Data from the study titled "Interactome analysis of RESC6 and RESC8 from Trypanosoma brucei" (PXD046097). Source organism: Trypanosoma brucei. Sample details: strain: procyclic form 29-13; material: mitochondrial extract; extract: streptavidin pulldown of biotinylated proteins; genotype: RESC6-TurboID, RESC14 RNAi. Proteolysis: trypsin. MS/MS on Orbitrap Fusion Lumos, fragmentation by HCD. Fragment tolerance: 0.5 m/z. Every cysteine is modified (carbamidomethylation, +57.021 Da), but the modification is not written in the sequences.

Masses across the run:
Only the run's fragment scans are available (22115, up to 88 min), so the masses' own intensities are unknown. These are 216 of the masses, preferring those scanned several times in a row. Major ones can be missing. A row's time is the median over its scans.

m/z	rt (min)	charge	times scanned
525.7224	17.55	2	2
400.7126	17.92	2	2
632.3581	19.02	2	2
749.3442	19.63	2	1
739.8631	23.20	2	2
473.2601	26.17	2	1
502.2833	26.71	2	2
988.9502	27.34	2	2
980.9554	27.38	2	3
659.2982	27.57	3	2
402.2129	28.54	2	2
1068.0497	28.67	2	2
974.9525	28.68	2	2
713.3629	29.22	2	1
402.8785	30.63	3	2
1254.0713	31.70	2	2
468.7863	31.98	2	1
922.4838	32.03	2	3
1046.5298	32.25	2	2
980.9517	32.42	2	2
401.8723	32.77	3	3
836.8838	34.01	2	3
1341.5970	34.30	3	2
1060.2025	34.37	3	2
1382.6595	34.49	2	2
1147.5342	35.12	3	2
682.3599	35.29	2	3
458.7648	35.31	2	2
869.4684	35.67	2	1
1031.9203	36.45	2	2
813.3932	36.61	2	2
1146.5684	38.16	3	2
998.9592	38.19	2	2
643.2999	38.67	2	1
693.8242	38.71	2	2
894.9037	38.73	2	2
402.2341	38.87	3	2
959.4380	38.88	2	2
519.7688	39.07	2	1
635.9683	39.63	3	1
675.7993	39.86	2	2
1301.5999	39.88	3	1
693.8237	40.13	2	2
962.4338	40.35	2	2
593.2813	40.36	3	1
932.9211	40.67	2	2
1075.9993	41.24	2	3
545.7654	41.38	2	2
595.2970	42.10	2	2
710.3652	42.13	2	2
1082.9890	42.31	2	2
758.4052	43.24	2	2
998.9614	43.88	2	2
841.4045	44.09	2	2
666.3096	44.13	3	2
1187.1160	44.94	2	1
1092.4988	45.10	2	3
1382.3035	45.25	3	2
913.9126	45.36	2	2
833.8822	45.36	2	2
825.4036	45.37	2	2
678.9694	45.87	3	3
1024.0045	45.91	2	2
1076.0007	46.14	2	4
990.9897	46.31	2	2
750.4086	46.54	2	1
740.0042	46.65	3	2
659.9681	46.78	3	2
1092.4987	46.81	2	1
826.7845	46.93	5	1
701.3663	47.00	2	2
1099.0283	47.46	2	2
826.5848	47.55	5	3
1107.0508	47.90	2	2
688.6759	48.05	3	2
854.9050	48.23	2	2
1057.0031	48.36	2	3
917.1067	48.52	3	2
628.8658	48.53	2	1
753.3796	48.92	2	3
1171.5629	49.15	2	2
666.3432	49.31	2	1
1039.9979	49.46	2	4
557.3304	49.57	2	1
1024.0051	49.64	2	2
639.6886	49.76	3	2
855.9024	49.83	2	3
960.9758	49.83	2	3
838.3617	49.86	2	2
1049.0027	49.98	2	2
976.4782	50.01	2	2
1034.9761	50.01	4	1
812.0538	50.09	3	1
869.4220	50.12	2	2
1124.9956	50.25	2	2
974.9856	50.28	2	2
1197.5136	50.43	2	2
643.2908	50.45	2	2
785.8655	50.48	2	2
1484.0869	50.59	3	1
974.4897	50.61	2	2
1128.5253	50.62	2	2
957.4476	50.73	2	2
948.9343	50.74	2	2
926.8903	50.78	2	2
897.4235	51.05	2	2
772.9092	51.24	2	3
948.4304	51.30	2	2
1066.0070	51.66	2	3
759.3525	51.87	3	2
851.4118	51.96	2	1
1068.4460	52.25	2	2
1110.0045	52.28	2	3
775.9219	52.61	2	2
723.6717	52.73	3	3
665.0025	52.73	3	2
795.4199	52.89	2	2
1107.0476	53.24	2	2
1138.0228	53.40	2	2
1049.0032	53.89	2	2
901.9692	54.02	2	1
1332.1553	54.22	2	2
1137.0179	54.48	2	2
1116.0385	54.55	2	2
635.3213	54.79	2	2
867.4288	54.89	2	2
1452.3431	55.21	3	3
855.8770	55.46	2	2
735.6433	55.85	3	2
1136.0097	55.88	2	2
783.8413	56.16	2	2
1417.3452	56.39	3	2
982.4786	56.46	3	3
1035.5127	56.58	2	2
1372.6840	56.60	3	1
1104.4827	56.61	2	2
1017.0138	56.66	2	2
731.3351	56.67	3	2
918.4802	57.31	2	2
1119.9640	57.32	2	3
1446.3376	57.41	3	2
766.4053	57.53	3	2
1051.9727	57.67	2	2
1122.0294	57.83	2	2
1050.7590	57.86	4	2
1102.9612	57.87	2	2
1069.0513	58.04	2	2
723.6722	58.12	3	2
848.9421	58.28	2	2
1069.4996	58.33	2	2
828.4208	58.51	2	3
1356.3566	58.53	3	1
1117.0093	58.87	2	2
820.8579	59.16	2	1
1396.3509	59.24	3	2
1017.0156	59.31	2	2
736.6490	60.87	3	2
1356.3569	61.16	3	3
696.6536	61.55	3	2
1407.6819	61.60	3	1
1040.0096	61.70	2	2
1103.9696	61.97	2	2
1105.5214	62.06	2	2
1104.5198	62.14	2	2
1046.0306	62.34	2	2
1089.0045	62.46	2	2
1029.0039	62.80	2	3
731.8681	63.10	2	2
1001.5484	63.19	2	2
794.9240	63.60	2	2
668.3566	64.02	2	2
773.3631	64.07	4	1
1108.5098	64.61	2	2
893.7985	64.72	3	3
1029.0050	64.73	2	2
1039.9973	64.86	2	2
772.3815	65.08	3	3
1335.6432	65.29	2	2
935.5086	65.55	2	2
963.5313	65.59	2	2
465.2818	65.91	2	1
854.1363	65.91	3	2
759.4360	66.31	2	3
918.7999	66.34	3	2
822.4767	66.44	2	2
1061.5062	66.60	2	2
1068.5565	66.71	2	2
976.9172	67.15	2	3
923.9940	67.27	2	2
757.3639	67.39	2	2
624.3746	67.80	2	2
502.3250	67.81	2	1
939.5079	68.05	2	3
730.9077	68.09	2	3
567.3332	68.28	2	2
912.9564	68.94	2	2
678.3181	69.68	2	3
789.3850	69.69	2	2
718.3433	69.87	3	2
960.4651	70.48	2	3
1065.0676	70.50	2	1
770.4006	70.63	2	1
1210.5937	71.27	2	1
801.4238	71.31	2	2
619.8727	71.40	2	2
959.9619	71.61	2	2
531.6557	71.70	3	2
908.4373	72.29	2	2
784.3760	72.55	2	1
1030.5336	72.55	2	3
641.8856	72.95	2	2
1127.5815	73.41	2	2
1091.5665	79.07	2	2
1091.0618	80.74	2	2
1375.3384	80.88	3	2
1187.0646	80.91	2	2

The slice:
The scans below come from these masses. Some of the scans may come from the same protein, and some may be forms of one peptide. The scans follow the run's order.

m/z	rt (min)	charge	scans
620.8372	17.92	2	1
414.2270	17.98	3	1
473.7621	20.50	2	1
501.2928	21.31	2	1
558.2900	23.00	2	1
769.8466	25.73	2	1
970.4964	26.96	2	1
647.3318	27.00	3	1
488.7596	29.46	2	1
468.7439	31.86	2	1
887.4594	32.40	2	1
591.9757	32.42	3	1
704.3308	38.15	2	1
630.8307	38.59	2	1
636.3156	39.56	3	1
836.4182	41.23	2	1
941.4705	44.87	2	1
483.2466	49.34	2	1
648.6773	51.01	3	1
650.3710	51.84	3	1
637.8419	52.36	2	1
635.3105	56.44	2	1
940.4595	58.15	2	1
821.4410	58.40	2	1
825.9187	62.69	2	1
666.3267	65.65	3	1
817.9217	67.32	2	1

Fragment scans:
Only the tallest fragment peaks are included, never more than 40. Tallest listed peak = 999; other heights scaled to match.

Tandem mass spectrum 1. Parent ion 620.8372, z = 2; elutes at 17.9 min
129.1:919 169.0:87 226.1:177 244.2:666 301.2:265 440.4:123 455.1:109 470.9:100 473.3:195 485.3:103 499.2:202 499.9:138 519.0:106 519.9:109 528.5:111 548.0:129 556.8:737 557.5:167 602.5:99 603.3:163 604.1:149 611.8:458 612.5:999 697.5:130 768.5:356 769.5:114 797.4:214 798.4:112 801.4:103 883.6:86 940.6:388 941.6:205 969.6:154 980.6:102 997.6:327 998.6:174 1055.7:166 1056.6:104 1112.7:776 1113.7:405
Interpretation: KGDGDATRPVPK - confident, 99%
Source protein: Putative enoyl-CoA reductase (ENCR, Q57ZC7)
Interpreted peaks:
129.1: y1-18
169.0: b2-17
226.1: y2-18
244.2: y2
301.2: b3
440.4: y4
455.1: b5-18
470.9: y9(2+)
473.3: b5
528.5: y10(2+)
548.0: b11(2+) or y11-18(2+)
556.8: y11(2+)
611.8: parent-18(2+)
697.5: y6
768.5: y7
769.5: y7 13C
801.4: b8
883.6: y8
940.6: y9
941.6: y9 13C
969.6: a10
980.6: b10-17
997.6: b10
998.6: b10 13C
1055.7: y10
1056.6: y10 13C
1112.7: y11
1113.7: y11 13C

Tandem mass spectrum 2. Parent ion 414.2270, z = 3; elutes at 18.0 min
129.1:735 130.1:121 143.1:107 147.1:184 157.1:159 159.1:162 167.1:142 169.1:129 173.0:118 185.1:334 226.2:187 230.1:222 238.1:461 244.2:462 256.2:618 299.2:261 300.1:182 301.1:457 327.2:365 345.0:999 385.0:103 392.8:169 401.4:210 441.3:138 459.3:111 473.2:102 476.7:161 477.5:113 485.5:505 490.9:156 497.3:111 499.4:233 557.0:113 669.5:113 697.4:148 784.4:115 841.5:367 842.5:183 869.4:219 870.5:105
The same neutral mass as scan 1, at another charge and at about the same time. Recurring here: scan 1's b3, b5, y2, y6 and y11(2+).
Interpretation: KGDGDATRPVPK - confident, 99%
Source protein: Putative enoyl-CoA reductase (ENCR, Q57ZC7)
Interpreted peaks:
129.1: y1-18
147.1: y1
169.1: b2-17
226.2: y2-18
244.2: y2
301.1: b3
385.0: y7(2+)
401.4: b8(2+)
473.2: b5
499.4: b10(2+)
557.0: y11(2+)
697.4: y6

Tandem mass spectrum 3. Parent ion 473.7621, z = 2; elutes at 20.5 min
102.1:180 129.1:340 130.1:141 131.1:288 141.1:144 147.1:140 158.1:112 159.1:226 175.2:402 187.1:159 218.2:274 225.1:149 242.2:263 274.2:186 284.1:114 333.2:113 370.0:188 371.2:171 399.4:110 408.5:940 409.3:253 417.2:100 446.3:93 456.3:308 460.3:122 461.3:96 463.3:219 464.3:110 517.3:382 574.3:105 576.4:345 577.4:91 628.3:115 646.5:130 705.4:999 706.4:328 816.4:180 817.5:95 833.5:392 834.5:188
Interpretation: IQEICKR - fairly confident, 85% / another sequence or form - doubtful, 15%
Source protein: Uncharacterized protein (Tb08.10K10.250, Q57YT8)
Interpreted peaks:
158.1: y1-17
175.2: y1
225.1: b2-17
242.2: b2
371.2: b3
417.2: y6(2+)
446.3: y3-17
463.3: y3
576.4: y4
577.4: y4 13C
705.4: y5
706.4: y5 13C
816.4: y6-17
817.5: y6-17 13C
833.5: y6
834.5: y6 13C

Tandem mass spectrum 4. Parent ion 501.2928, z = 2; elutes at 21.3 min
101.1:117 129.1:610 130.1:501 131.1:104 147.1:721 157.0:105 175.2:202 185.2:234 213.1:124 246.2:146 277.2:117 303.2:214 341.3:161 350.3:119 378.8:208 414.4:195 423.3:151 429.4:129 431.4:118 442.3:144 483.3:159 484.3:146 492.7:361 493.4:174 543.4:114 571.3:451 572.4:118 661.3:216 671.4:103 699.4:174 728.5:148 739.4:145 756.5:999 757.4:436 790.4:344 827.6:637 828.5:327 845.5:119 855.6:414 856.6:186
Interpretation: RALTEQGVK - confident, 99%
Source protein: Putative enoyl-CoA reductase (ENCR, Q57ZC7)
Interpreted peaks:
129.1: a1
147.1: y1
246.2: y2
303.2: y3
350.3: b6(2+)
378.8: b7(2+) or y7-18(2+)
423.3: y8(2+)
442.3: b4
492.7: parent-18(2+)
543.4: a5 or y5-17
571.3: b5
572.4: b5 13C
661.3: y6
671.4: a6
699.4: b6
728.5: a7
739.4: b7-17
756.5: b7
757.4: b7 13C
845.5: y8
855.6: b8
856.6: b8 13C

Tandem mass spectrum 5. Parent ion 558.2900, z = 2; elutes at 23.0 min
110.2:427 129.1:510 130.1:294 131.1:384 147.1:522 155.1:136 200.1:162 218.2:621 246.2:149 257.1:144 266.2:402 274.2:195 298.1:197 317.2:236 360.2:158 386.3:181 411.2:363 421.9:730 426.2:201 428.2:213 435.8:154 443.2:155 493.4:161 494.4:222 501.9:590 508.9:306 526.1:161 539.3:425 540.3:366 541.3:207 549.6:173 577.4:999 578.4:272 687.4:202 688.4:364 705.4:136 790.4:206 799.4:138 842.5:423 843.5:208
Interpretation: LCHQPYVAK - confident, 99%
Source protein: Uncharacterized protein (Tb08.10K10.250, Q57YT8)
Interpreted peaks:
110.2: H immonium
129.1: y1-18
147.1: y1
200.1: y2-18
218.2: y2
246.2: a2
257.1: b2-17
274.2: b2
317.2: y3
411.2: b3
421.9: y7(2+)
501.9: y8(2+)
539.3: b4
549.6: parent-18(2+)
577.4: y5
578.4: y5 13C
687.4: y6-18
705.4: y6
799.4: b6
842.5: y7
843.5: y7 13C

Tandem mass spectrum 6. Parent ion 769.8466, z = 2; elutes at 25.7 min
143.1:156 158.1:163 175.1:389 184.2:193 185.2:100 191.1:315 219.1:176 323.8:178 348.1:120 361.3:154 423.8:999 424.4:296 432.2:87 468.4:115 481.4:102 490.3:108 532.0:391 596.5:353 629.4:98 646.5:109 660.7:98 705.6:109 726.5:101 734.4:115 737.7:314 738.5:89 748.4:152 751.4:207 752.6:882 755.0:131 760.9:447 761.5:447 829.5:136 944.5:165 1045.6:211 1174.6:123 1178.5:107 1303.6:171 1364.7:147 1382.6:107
Interpretation: SMEETDAEREVSR - confident, 99%
Source protein: Uncharacterized protein (Tb09.211.3000, Q38DK6)
Interpreted peaks:
158.1: y1-17
175.1: y1
191.1: a2
219.1: b2
348.1: b3
361.3: y3
423.8: y7(2+)
481.4: y8(2+)
490.3: y4
532.0: y9(2+)
596.5: y10(2+)
629.4: y5-17
646.5: y5
726.5: y12(2+)
760.9: parent-18(2+)
829.5: y7-17
944.5: y8-17
1045.6: y9-17
1174.6: y10-17
1178.5: b10
1303.6: y11-17
1364.7: b12

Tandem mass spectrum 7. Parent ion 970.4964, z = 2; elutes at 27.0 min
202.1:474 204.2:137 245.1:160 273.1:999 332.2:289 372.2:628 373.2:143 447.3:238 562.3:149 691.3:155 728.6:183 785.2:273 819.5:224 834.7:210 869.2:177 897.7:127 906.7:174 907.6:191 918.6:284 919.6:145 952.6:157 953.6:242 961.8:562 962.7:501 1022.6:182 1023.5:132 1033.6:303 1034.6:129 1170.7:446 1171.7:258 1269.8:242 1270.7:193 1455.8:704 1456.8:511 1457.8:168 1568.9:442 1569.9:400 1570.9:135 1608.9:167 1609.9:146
Interpretation: NSAVLGEVHDVKEDDKGK - confident, 99%
Source protein: Uncharacterized protein (Tb08.10K10.250, Q57YT8)
Interpreted peaks:
202.1: b2
204.2: y2
245.1: a3
273.1: b3
332.2: y3
372.2: b4
373.2: b4 13C
447.3: y4
562.3: y5
691.3: y6
728.6: y13(2+)
785.2: y14(2+)
819.5: y7
834.7: y15(2+)
869.2: b16(2+)
897.7: b17(2+)
907.6: b9
918.6: y8
919.6: y8 13C
961.8: parent-18(2+)
1022.6: b10
1023.5: b10 13C
1033.6: y9
1034.6: y9 13C
1170.7: y10
1171.7: y10 13C
1269.8: y11
1270.7: y11 13C
1455.8: y13
1456.8: y13 13C
1568.9: y14
1569.9: y14 13C
1608.9: b15
1609.9: b15 13C

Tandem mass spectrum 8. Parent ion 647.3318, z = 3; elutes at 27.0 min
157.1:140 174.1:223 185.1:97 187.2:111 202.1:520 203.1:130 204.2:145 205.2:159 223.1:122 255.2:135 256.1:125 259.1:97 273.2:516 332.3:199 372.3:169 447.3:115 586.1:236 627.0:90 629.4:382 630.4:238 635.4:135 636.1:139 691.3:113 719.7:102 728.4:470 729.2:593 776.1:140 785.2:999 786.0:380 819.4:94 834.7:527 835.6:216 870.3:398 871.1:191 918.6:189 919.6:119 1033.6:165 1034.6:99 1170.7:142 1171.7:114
Same neutral mass as scan 7, at another charge and at about the same time. The peaks in common include that scan's y6, y7, y8, y9, y10, y13(2+), y14(2+) and y15(2+).
Interpretation: NSAVLGEVHDVKEDDKGK - confident, 99%
Source protein: Uncharacterized protein (Tb08.10K10.250, Q57YT8)
Interpreted peaks:
174.1: a2
185.1: b2-17
187.2: y2-17
202.1: b2
204.2: y2
255.2: b3-18
273.2: b3
332.3: y3
372.3: b4
447.3: y4
586.1: y10(2+)
635.4: y11(2+)
691.3: y6
728.4: y13(2+)
776.1: y14-18(2+)
785.2: y14(2+)
819.4: y7
834.7: y15(2+)
870.3: y16(2+)
918.6: y8
919.6: y8 13C
1033.6: y9
1034.6: y9 13C
1170.7: y10
1171.7: y10 13C

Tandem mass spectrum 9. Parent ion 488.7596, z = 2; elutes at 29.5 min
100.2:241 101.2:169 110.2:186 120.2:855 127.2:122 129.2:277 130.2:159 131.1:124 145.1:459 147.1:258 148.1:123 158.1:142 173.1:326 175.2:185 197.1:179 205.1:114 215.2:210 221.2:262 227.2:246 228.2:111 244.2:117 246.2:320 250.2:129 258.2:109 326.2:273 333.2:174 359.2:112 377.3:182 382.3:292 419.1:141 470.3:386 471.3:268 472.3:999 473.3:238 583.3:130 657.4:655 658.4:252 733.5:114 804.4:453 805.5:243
Interpretation: ATFGQPEVK - confident, 99%
Source protein: Probable enoyl-CoA hydratase, mitochondrial (Tb03.48K5.550, Q582Q0)
Interpreted peaks:
120.2: F immonium
129.2: y1-18
145.1: a2
147.1: y1
173.1: b2
246.2: y2
359.2: b4-18
377.3: b4
472.3: y4
473.3: y4 13C
583.3: y5-17
657.4: y6
658.4: y6 13C
804.4: y7
805.5: y7 13C

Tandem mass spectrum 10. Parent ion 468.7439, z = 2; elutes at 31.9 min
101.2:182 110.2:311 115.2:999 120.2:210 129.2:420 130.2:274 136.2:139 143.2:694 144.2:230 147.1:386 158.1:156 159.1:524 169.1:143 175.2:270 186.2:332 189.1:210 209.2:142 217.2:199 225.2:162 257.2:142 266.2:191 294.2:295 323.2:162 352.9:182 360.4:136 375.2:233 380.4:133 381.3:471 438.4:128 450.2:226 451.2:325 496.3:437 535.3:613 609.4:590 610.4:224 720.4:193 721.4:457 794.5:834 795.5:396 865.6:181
Interpretation: AAGQLDSFK - confident, 99%
Source protein: Uncharacterized protein (Tb08.10K10.250, Q57YT8)
Interpreted peaks:
115.2: a2
120.2: F immonium
129.2: y1-18
143.2: b2
147.1: y1
294.2: y2
360.4: y6-18(2+)
381.3: y3
496.3: y4
609.4: y5
610.4: y5 13C
720.4: y6-17
794.5: y7
795.5: y7 13C
865.6: y8

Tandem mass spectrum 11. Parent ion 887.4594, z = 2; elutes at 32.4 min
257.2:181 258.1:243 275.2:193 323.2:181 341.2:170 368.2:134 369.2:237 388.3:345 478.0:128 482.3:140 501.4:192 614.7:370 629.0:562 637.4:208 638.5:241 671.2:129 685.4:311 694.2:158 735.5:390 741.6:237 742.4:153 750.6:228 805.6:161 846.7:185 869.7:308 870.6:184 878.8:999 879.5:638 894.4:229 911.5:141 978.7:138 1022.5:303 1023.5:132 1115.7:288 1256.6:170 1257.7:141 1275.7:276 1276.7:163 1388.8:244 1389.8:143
Interpretation: QGTVLCHDQPHLLQK - confident, 99%
Source protein: Uncharacterized protein (Tb08.10K10.250, Q57YT8)
Interpreted peaks:
257.2: y2-18
258.1: y2-17
275.2: y2
368.2: b4-18
369.2: b4-17
388.3: y3
482.3: b5-17
501.4: y4
637.4: b11(2+)
638.5: y5
735.5: y6
750.6: b13(2+)
878.8: parent-18(2+)
894.4: b8-17
911.5: b8
978.7: y8
1022.5: b9-17
1023.5: b9-17 13C
1115.7: y9
1256.6: b11-17
1275.7: y10
1276.7: y10 13C
1388.8: y11
1389.8: y11 13C

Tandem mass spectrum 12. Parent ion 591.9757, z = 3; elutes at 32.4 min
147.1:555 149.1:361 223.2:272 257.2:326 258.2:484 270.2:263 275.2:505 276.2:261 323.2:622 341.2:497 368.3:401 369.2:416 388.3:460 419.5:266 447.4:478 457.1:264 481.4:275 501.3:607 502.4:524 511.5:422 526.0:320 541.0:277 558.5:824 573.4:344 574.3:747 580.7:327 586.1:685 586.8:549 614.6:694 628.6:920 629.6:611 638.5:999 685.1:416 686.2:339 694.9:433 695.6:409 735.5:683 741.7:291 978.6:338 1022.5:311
The same neutral mass as scan 11, in a different charge state and at about the same time. Shared peaks include scan 11's y2, y3, y4, y6 and y8.
Interpretation: QGTVLCHDQPHLLQK - confident, 99%
Source protein: Uncharacterized protein (Tb08.10K10.250, Q57YT8)
Interpreted peaks:
147.1: y1
257.2: y2-18
270.2: b3-17
275.2: y2
368.3: y6(2+) or b4-18
369.2: b4-17
388.3: y3
419.5: b11-18(3+) or b11-17(3+)
457.1: b12-18(3+)
501.3: y4
558.5: y9(2+)
586.1: parent-18(3+)
638.5: y10(2+) or y5
694.9: y11(2+)
735.5: y6
741.7: b13-18(2+)
978.6: y8

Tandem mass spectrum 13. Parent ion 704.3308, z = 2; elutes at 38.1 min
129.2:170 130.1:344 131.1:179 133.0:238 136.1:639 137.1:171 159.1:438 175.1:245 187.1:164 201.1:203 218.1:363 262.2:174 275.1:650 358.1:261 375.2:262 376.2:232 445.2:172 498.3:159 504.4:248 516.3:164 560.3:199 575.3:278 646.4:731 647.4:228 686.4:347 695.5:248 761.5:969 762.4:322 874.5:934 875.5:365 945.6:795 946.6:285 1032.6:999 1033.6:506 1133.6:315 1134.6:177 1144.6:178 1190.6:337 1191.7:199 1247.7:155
Interpretation: CGGTSALDAAELSR - confident, 99%
Source protein: Uncharacterized protein (Tb08.10K10.250, Q57YT8)
Interpreted peaks:
133.0: a1
175.1: y1
201.1: b2-17
218.1: b2
262.2: y2
275.1: b3
358.1: b4-18
375.2: y3
376.2: b4
445.2: b5-18
504.4: y4
516.3: b6-18
575.3: y5
646.4: y6
695.5: parent-18(2+)
761.5: y7
874.5: y8
875.5: y8 13C
945.6: y9
946.6: y9 13C
1032.6: y10
1133.6: y11
1134.6: y11 13C
1190.6: y12
1191.7: y12 13C
1247.7: y13

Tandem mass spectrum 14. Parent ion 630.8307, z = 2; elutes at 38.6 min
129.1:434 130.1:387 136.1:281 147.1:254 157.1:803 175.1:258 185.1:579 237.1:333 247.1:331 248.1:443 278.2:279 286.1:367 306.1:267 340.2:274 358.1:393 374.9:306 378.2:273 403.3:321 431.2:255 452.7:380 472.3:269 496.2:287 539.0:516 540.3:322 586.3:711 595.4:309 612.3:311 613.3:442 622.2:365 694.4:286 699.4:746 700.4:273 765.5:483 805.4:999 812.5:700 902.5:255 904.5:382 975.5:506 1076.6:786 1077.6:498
Interpretation: AITYLLNHCR - confident, 99%
Source protein: Uncharacterized protein (Tb08.10K10.250, Q57YT8)
Interpreted peaks:
136.1: Y immonium
157.1: a2 or y1-18
175.1: y1
185.1: b2
286.1: b3
431.2: b4-18
472.3: y3
539.0: y8(2+)
586.3: y4
595.4: y9(2+)
622.2: parent-18(2+)
699.4: y5
700.4: y5 13C
812.5: y6
975.5: y7
1076.6: y8
1077.6: y8 13C

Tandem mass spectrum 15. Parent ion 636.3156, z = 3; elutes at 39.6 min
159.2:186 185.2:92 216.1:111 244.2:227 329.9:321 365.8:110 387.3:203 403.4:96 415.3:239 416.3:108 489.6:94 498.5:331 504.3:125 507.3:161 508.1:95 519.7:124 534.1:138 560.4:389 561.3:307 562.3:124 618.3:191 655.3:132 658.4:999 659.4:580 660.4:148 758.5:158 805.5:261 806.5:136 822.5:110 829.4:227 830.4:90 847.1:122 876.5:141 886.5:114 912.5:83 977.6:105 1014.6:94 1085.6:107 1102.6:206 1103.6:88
Interpretation: SQGDRDVATTAFPGPYPK - confident, 99%
Source protein: Uncharacterized protein (Tb08.10K10.250, Q57YT8)
Interpreted peaks:
216.1: b2
244.2: y2
329.9: y6(2+)
403.4: y7(2+)
415.3: b8(2+)
489.6: y9(2+)
504.3: y4
507.3: b10-18(2+) or y14(3+)
658.4: y6
758.5: b7
805.5: y7
806.5: y7 13C
829.4: b8
830.4: b8 13C
876.5: y8
912.5: b9-18
977.6: y9
1085.6: b11-17
1102.6: b11
1103.6: b11 13C

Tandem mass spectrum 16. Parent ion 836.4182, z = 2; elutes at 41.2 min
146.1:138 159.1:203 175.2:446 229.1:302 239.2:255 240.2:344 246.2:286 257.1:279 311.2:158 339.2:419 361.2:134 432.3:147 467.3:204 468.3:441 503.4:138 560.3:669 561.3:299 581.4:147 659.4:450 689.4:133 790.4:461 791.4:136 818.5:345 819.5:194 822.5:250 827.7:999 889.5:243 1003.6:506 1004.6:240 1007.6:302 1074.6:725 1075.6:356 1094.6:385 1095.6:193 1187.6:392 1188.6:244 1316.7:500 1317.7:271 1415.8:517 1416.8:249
Interpretation: QQVELANVTQEAADR - confident, 99%
Source protein: Uncharacterized protein (Tb10.70.6570, Q38C95)
Interpreted peaks:
175.2: y1
229.1: a2
239.2: b2-18
240.2: b2-17
257.1: b2
339.2: b3-17
361.2: y3
432.3: y4
467.3: b4-18
468.3: b4-17
561.3: y5
581.4: b5-17
689.4: y6
790.4: y7
791.4: y7 13C
827.7: parent-18(2+)
889.5: y8
1003.6: y9
1004.6: y9 13C
1074.6: y10
1075.6: y10 13C
1094.6: b10-17
1095.6: b10-17 13C
1187.6: y11
1188.6: y11 13C
1316.7: y12
1317.7: y12 13C
1415.8: y13
1416.8: y13 13C

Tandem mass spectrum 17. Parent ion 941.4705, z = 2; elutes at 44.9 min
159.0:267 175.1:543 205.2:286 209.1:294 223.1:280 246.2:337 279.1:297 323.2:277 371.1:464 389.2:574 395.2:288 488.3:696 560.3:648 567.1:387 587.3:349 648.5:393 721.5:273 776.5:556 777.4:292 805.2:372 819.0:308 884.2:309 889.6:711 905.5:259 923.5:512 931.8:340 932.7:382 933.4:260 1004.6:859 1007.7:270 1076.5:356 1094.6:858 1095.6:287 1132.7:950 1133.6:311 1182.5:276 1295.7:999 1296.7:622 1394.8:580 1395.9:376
Interpretation: DGSEVVYKDLGPQVGYR - confident, 99%
Source protein: Putative enoyl-CoA reductase (ENCR, Q57ZC7)
Interpreted peaks:
175.1: y1
371.1: b4-18
389.2: b4
395.2: y3
488.3: b5
567.1: y10(2+)
587.3: b6
648.5: y11(2+)
776.5: y7
777.4: y7 13C
884.2: y16(2+)
889.6: y8
932.7: parent-18(2+)
933.4: parent-17(2+)
1004.6: y9
1132.7: y10
1133.6: y10 13C
1295.7: y11
1296.7: y11 13C
1394.8: y12
1395.9: y12 13C

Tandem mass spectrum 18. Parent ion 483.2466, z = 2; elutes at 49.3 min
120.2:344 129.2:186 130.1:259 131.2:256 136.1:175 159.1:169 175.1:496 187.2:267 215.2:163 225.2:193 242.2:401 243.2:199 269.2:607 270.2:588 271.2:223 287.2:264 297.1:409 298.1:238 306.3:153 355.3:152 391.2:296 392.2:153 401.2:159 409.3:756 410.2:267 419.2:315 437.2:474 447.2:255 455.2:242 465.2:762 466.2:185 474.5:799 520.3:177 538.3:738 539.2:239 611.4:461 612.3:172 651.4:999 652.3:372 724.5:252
Interpretation: QWLESFR - confident, 98%
Source protein: Uncharacterized protein (Tb09.211.3000, Q38DK6)
Interpreted peaks:
120.2: F immonium
159.1: W immonium
175.1: y1
287.2: a2
297.1: b2-18
391.2: y3-18
409.3: y3
419.2: y6(2+)
474.5: parent-18(2+)
520.3: y4-18
538.3: y4
651.4: y5
652.3: y5 13C

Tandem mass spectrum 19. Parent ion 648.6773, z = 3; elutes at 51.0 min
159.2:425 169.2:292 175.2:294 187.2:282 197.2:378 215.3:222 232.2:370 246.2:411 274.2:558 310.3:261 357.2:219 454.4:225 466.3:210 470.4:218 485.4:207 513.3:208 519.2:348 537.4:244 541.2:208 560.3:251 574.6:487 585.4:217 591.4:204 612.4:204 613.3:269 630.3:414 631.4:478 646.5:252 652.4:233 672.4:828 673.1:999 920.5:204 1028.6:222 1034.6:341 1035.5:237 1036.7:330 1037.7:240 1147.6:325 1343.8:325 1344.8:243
Interpretation: LCLTLPVLNAEEHHAAR - confident, 99%
Source protein: Uncharacterized protein (Tb08.10K10.250, Q57YT8)
Interpreted peaks:
159.2: y3(2+)
175.2: y1
246.2: y2
274.2: b2
454.4: y4
470.4: b4-18
513.3: b9(2+)
574.6: y10(2+)
591.4: y5
672.4: y12(2+)
920.5: y8
1034.6: y9
1035.5: y9 13C
1147.6: y10
1343.8: y12
1344.8: y12 13C

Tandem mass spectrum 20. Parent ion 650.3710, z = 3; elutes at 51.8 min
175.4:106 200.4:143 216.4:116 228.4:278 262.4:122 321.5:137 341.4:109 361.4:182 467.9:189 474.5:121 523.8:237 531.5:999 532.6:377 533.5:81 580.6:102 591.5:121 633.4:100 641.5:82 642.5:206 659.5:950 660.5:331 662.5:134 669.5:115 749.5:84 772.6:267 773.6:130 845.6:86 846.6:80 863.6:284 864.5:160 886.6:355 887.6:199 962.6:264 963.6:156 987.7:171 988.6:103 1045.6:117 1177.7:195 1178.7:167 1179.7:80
Interpretation: LNILHASNVTNIQGIVSR - confident, 99%
Source protein: Uncharacterized protein (Tb08.10K10.250, Q57YT8)
Interpreted peaks:
262.4: y2
341.4: b3
361.4: y3
474.5: y4
531.5: y5
580.6: b11-18(2+)
591.5: b5
641.5: y6-18
642.5: y6-17
659.5: y6
660.5: y6 13C
662.5: b6
749.5: b7
772.6: y7
773.6: y7 13C
845.6: b8-18
863.6: b8
864.5: b8 13C
886.6: y8
887.6: y8 13C
962.6: b9
963.6: b9 13C
987.7: y9
988.6: y9 13C
1177.7: b11
1178.7: b11 13C

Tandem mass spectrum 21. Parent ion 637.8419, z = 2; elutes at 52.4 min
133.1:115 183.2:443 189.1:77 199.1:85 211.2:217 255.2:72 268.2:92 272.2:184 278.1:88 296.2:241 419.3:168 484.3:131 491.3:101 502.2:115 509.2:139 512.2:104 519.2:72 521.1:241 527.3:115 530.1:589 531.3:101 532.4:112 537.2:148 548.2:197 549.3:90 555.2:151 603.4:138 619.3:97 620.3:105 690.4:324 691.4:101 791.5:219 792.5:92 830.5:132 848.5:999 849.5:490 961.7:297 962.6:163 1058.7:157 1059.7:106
Interpretation: ESPLGTSALFPR - confident, 99%
Source protein: Uncharacterized protein (Tb08.10K10.250, Q57YT8)
Interpreted peaks:
189.1: a2
199.1: b2-18
255.2: y2-17
272.2: y2
296.2: b3-18
419.3: y3
484.3: b5
530.1: y10(2+)
532.4: y4
603.4: y5
690.4: y6
691.4: y6 13C
791.5: y7
792.5: y7 13C
830.5: y8-18
848.5: y8
849.5: y8 13C
961.7: y9
962.6: y9 13C
1058.7: y10
1059.7: y10 13C

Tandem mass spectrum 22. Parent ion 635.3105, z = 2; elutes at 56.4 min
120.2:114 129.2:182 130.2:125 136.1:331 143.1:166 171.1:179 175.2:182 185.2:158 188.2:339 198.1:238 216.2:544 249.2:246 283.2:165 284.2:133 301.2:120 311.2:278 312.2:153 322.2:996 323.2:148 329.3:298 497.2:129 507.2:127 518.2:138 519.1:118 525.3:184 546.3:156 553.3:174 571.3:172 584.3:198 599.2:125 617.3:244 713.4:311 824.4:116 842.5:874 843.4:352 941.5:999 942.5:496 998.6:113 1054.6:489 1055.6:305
Interpretation: NTLVEEFDFR - confident, 99%
Source protein: GTP-binding protein, putative (Tb07.29D18.100, Q57TZ4)
Interpreted peaks:
120.2: F immonium
175.2: y1
188.2: a2
198.1: b2-18
216.2: b2
301.2: a3
311.2: b3-18
322.2: y2
329.3: b3
584.3: y4
713.4: y5
824.4: y6-18
842.5: y6
843.4: y6 13C
941.5: y7
942.5: y7 13C
1054.6: y8
1055.6: y8 13C

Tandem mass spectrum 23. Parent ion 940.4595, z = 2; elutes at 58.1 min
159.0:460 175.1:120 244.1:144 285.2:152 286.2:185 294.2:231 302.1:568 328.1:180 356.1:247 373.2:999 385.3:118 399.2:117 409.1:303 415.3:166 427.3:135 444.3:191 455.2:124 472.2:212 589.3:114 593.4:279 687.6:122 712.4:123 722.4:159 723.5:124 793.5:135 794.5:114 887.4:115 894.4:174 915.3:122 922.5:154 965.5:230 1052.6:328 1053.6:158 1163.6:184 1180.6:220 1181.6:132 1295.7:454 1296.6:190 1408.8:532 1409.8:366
Interpretation: WDAVLDQSATAEAIDFK - confident, 99%
Source protein: GTP-binding protein, putative (Tb07.29D18.100, Q57TZ4)
Interpreted peaks:
285.2: b2-17
294.2: y2
302.1: b2
356.1: b3-17
373.2: b3
409.1: y3
444.3: a4
455.2: b4-17
472.2: b4
593.4: y5
722.4: y6
793.5: y7
894.4: y8
965.5: y9
1052.6: y10
1053.6: y10 13C
1163.6: y11-17
1180.6: y11
1181.6: y11 13C
1295.7: y12
1296.6: y12 13C
1408.8: y13
1409.8: y13 13C

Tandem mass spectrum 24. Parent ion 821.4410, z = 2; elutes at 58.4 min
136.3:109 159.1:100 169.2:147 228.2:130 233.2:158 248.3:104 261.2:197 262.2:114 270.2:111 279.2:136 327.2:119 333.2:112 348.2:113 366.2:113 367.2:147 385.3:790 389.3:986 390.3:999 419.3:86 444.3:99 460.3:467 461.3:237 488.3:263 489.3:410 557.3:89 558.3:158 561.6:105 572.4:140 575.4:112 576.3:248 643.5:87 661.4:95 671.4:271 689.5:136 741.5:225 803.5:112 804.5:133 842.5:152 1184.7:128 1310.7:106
Interpretation: SGSILNDITPALPDTK - fairly confident, 90%
Source protein: GTP-binding protein, putative (Tb07.29D18.100, Q57TZ4)
Interpreted peaks:
248.3: y2
327.2: b4-18
460.3: y4
572.4: b6
741.5: y7
842.5: y8
1184.7: y11

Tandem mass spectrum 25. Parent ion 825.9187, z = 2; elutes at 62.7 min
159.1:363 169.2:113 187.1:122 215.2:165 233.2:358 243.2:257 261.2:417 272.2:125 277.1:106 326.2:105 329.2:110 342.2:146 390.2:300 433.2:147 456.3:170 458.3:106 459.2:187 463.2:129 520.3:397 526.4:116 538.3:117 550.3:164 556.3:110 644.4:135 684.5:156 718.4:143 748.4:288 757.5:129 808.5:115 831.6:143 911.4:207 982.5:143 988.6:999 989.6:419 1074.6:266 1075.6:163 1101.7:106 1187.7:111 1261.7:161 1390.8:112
Interpretation: M[Oxidation]LECIPLTMLTAGGK - fairly confident, 90%
Source protein: Uncharacterized protein (Tb08.10K10.250, Q57YT8)
Interpreted peaks:
187.1: y2-17
233.2: a2
243.2: b2-18 or y3-18
261.2: y3 or b2
390.2: b3
433.2: y5
550.3: b4
988.6: y10
989.6: y10 13C
1101.7: y11
1261.7: y12
1390.8: y13 or b12

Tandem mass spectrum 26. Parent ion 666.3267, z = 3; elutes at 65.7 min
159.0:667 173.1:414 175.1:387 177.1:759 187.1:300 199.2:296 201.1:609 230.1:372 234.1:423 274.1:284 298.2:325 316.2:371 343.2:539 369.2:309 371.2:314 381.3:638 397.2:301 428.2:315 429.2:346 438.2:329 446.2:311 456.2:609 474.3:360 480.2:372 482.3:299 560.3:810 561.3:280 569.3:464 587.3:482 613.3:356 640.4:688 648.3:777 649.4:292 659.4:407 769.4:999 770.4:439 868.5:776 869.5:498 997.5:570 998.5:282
Interpretation: SADSLLLNDAEVECVFSK - confident, 99%
Source protein: Uncharacterized protein (Tb08.10K10.250, Q57YT8)
Interpreted peaks:
159.0: b2
234.1: y2
274.1: b3
343.2: b4-18
381.3: y3
456.2: b5-18 or b9-18(2+)
474.3: b5
480.2: y4
569.3: b6-18
587.3: b6
640.4: y5
769.4: y6
770.4: y6 13C
868.5: y7
869.5: y7 13C
997.5: y8
998.5: y8 13C

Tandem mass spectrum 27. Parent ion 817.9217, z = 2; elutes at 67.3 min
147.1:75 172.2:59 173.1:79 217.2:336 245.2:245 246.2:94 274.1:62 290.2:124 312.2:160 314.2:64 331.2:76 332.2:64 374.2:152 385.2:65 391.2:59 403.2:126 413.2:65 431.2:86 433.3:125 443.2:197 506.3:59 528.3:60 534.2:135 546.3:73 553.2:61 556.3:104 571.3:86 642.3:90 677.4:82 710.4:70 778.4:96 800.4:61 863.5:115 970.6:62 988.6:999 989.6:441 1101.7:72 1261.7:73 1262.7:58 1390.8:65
Compared with scan 25, the neutral mass is about 15.99 Da lighter. Shared peaks include scan 25's y5, y10, y11 and y12. Moved by the same mass: that scan's b3 to 374.2, b4 to 534.2.
Interpretation: MLECIPLTMLTAGGK - confident, 99%
Source protein: Uncharacterized protein (Tb08.10K10.250, Q57YT8)
Interpreted peaks:
147.1: y1
217.2: a2
245.2: b2
314.2: y4-18
332.2: y4
374.2: b3
433.3: y5
506.3: a4
528.3: y6-18
534.2: b4
546.3: y6
677.4: y7
778.4: y8
970.6: y10-18
988.6: y10
989.6: y10 13C
1101.7: y11
1261.7: y12
1262.7: y12 13C
1390.8: y13

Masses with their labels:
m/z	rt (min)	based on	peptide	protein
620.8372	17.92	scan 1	KGDGDATRPVPK	ENCR
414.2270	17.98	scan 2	KGDGDATRPVPK	ENCR
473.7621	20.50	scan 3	IQEICKR	Tb08.10K10.250
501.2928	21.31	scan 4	RALTEQGVK	ENCR
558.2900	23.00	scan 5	LCHQPYVAK	Tb08.10K10.250
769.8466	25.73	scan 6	SMEETDAEREVSR	Uncharacterized protein (Q38DK6)
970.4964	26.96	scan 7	NSAVLGEVHDVKEDDKGK	Tb08.10K10.250
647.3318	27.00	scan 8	NSAVLGEVHDVKEDDKGK	Tb08.10K10.250
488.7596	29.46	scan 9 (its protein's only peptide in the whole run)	ATFGQPEVK	Tb03.48K5.550 (rests on one peptide)
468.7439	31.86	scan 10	AAGQLDSFK	Tb08.10K10.250
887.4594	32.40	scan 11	QGTVLCHDQPHLLQK	Tb08.10K10.250
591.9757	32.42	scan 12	QGTVLCHDQPHLLQK	Tb08.10K10.250
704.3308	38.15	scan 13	CGGTSALDAAELSR	Tb08.10K10.250
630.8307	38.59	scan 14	AITYLLNHCR	Tb08.10K10.250
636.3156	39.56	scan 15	SQGDRDVATTAFPGPYPK	Tb08.10K10.250
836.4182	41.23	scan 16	QQVELANVTQEAADR	Uncharacterized protein (Q38C95)
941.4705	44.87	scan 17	DGSEVVYKDLGPQVGYR	ENCR
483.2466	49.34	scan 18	QWLESFR	Uncharacterized protein (Q38DK6)
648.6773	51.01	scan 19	LCLTLPVLNAEEHHAAR	Tb08.10K10.250
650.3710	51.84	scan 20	LNILHASNVTNIQGIVSR	Tb08.10K10.250
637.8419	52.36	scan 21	ESPLGTSALFPR	Tb08.10K10.250
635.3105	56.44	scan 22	NTLVEEFDFR	Tb07.29D18.100
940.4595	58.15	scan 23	WDAVLDQSATAEAIDFK	Tb07.29D18.100
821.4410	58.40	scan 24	SGSILNDITPALPDTK	Tb07.29D18.100
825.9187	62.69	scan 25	M[Oxidation]LECIPLTMLTAGGK	Tb08.10K10.250
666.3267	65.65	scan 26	SADSLLLNDAEVECVFSK	Tb08.10K10.250
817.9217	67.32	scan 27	MLECIPLTMLTAGGK	Tb08.10K10.250

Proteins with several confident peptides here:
- Scans 1, 2, 4 and 17: 3 peptides of Putative enoyl-CoA reductase (ENCR, Q57ZC7). These scans cover residues 62-87 and 216-227 of its 298 residues.
- Scans 3, 5, 7, 8, 10, 11, 12, 13, 14, 15, 19, 20, 21, 25, 26 and 27: 13 peptides of Uncharacterized protein (Tb08.10K10.250, Q57YT8). These scans cover residues 17-34, 49-79, 102-111, 138-149, 183-200, 327-335, 379-387, 424-466, 604-618 and 708-722 of its 1007 residues.
- Scans 6 and 18: 2 peptides of Uncharacterized protein (Tb09.211.3000, Q38DK6). These scans cover residues 64-70 and 280-292 of its 440 residues.
- Scans 22, 23 and 24: 3 peptides of GTP-binding protein, putative (Tb07.29D18.100, Q57TZ4). These scans cover residues 69-84, 430-446 and 549-558 of its 576 residues.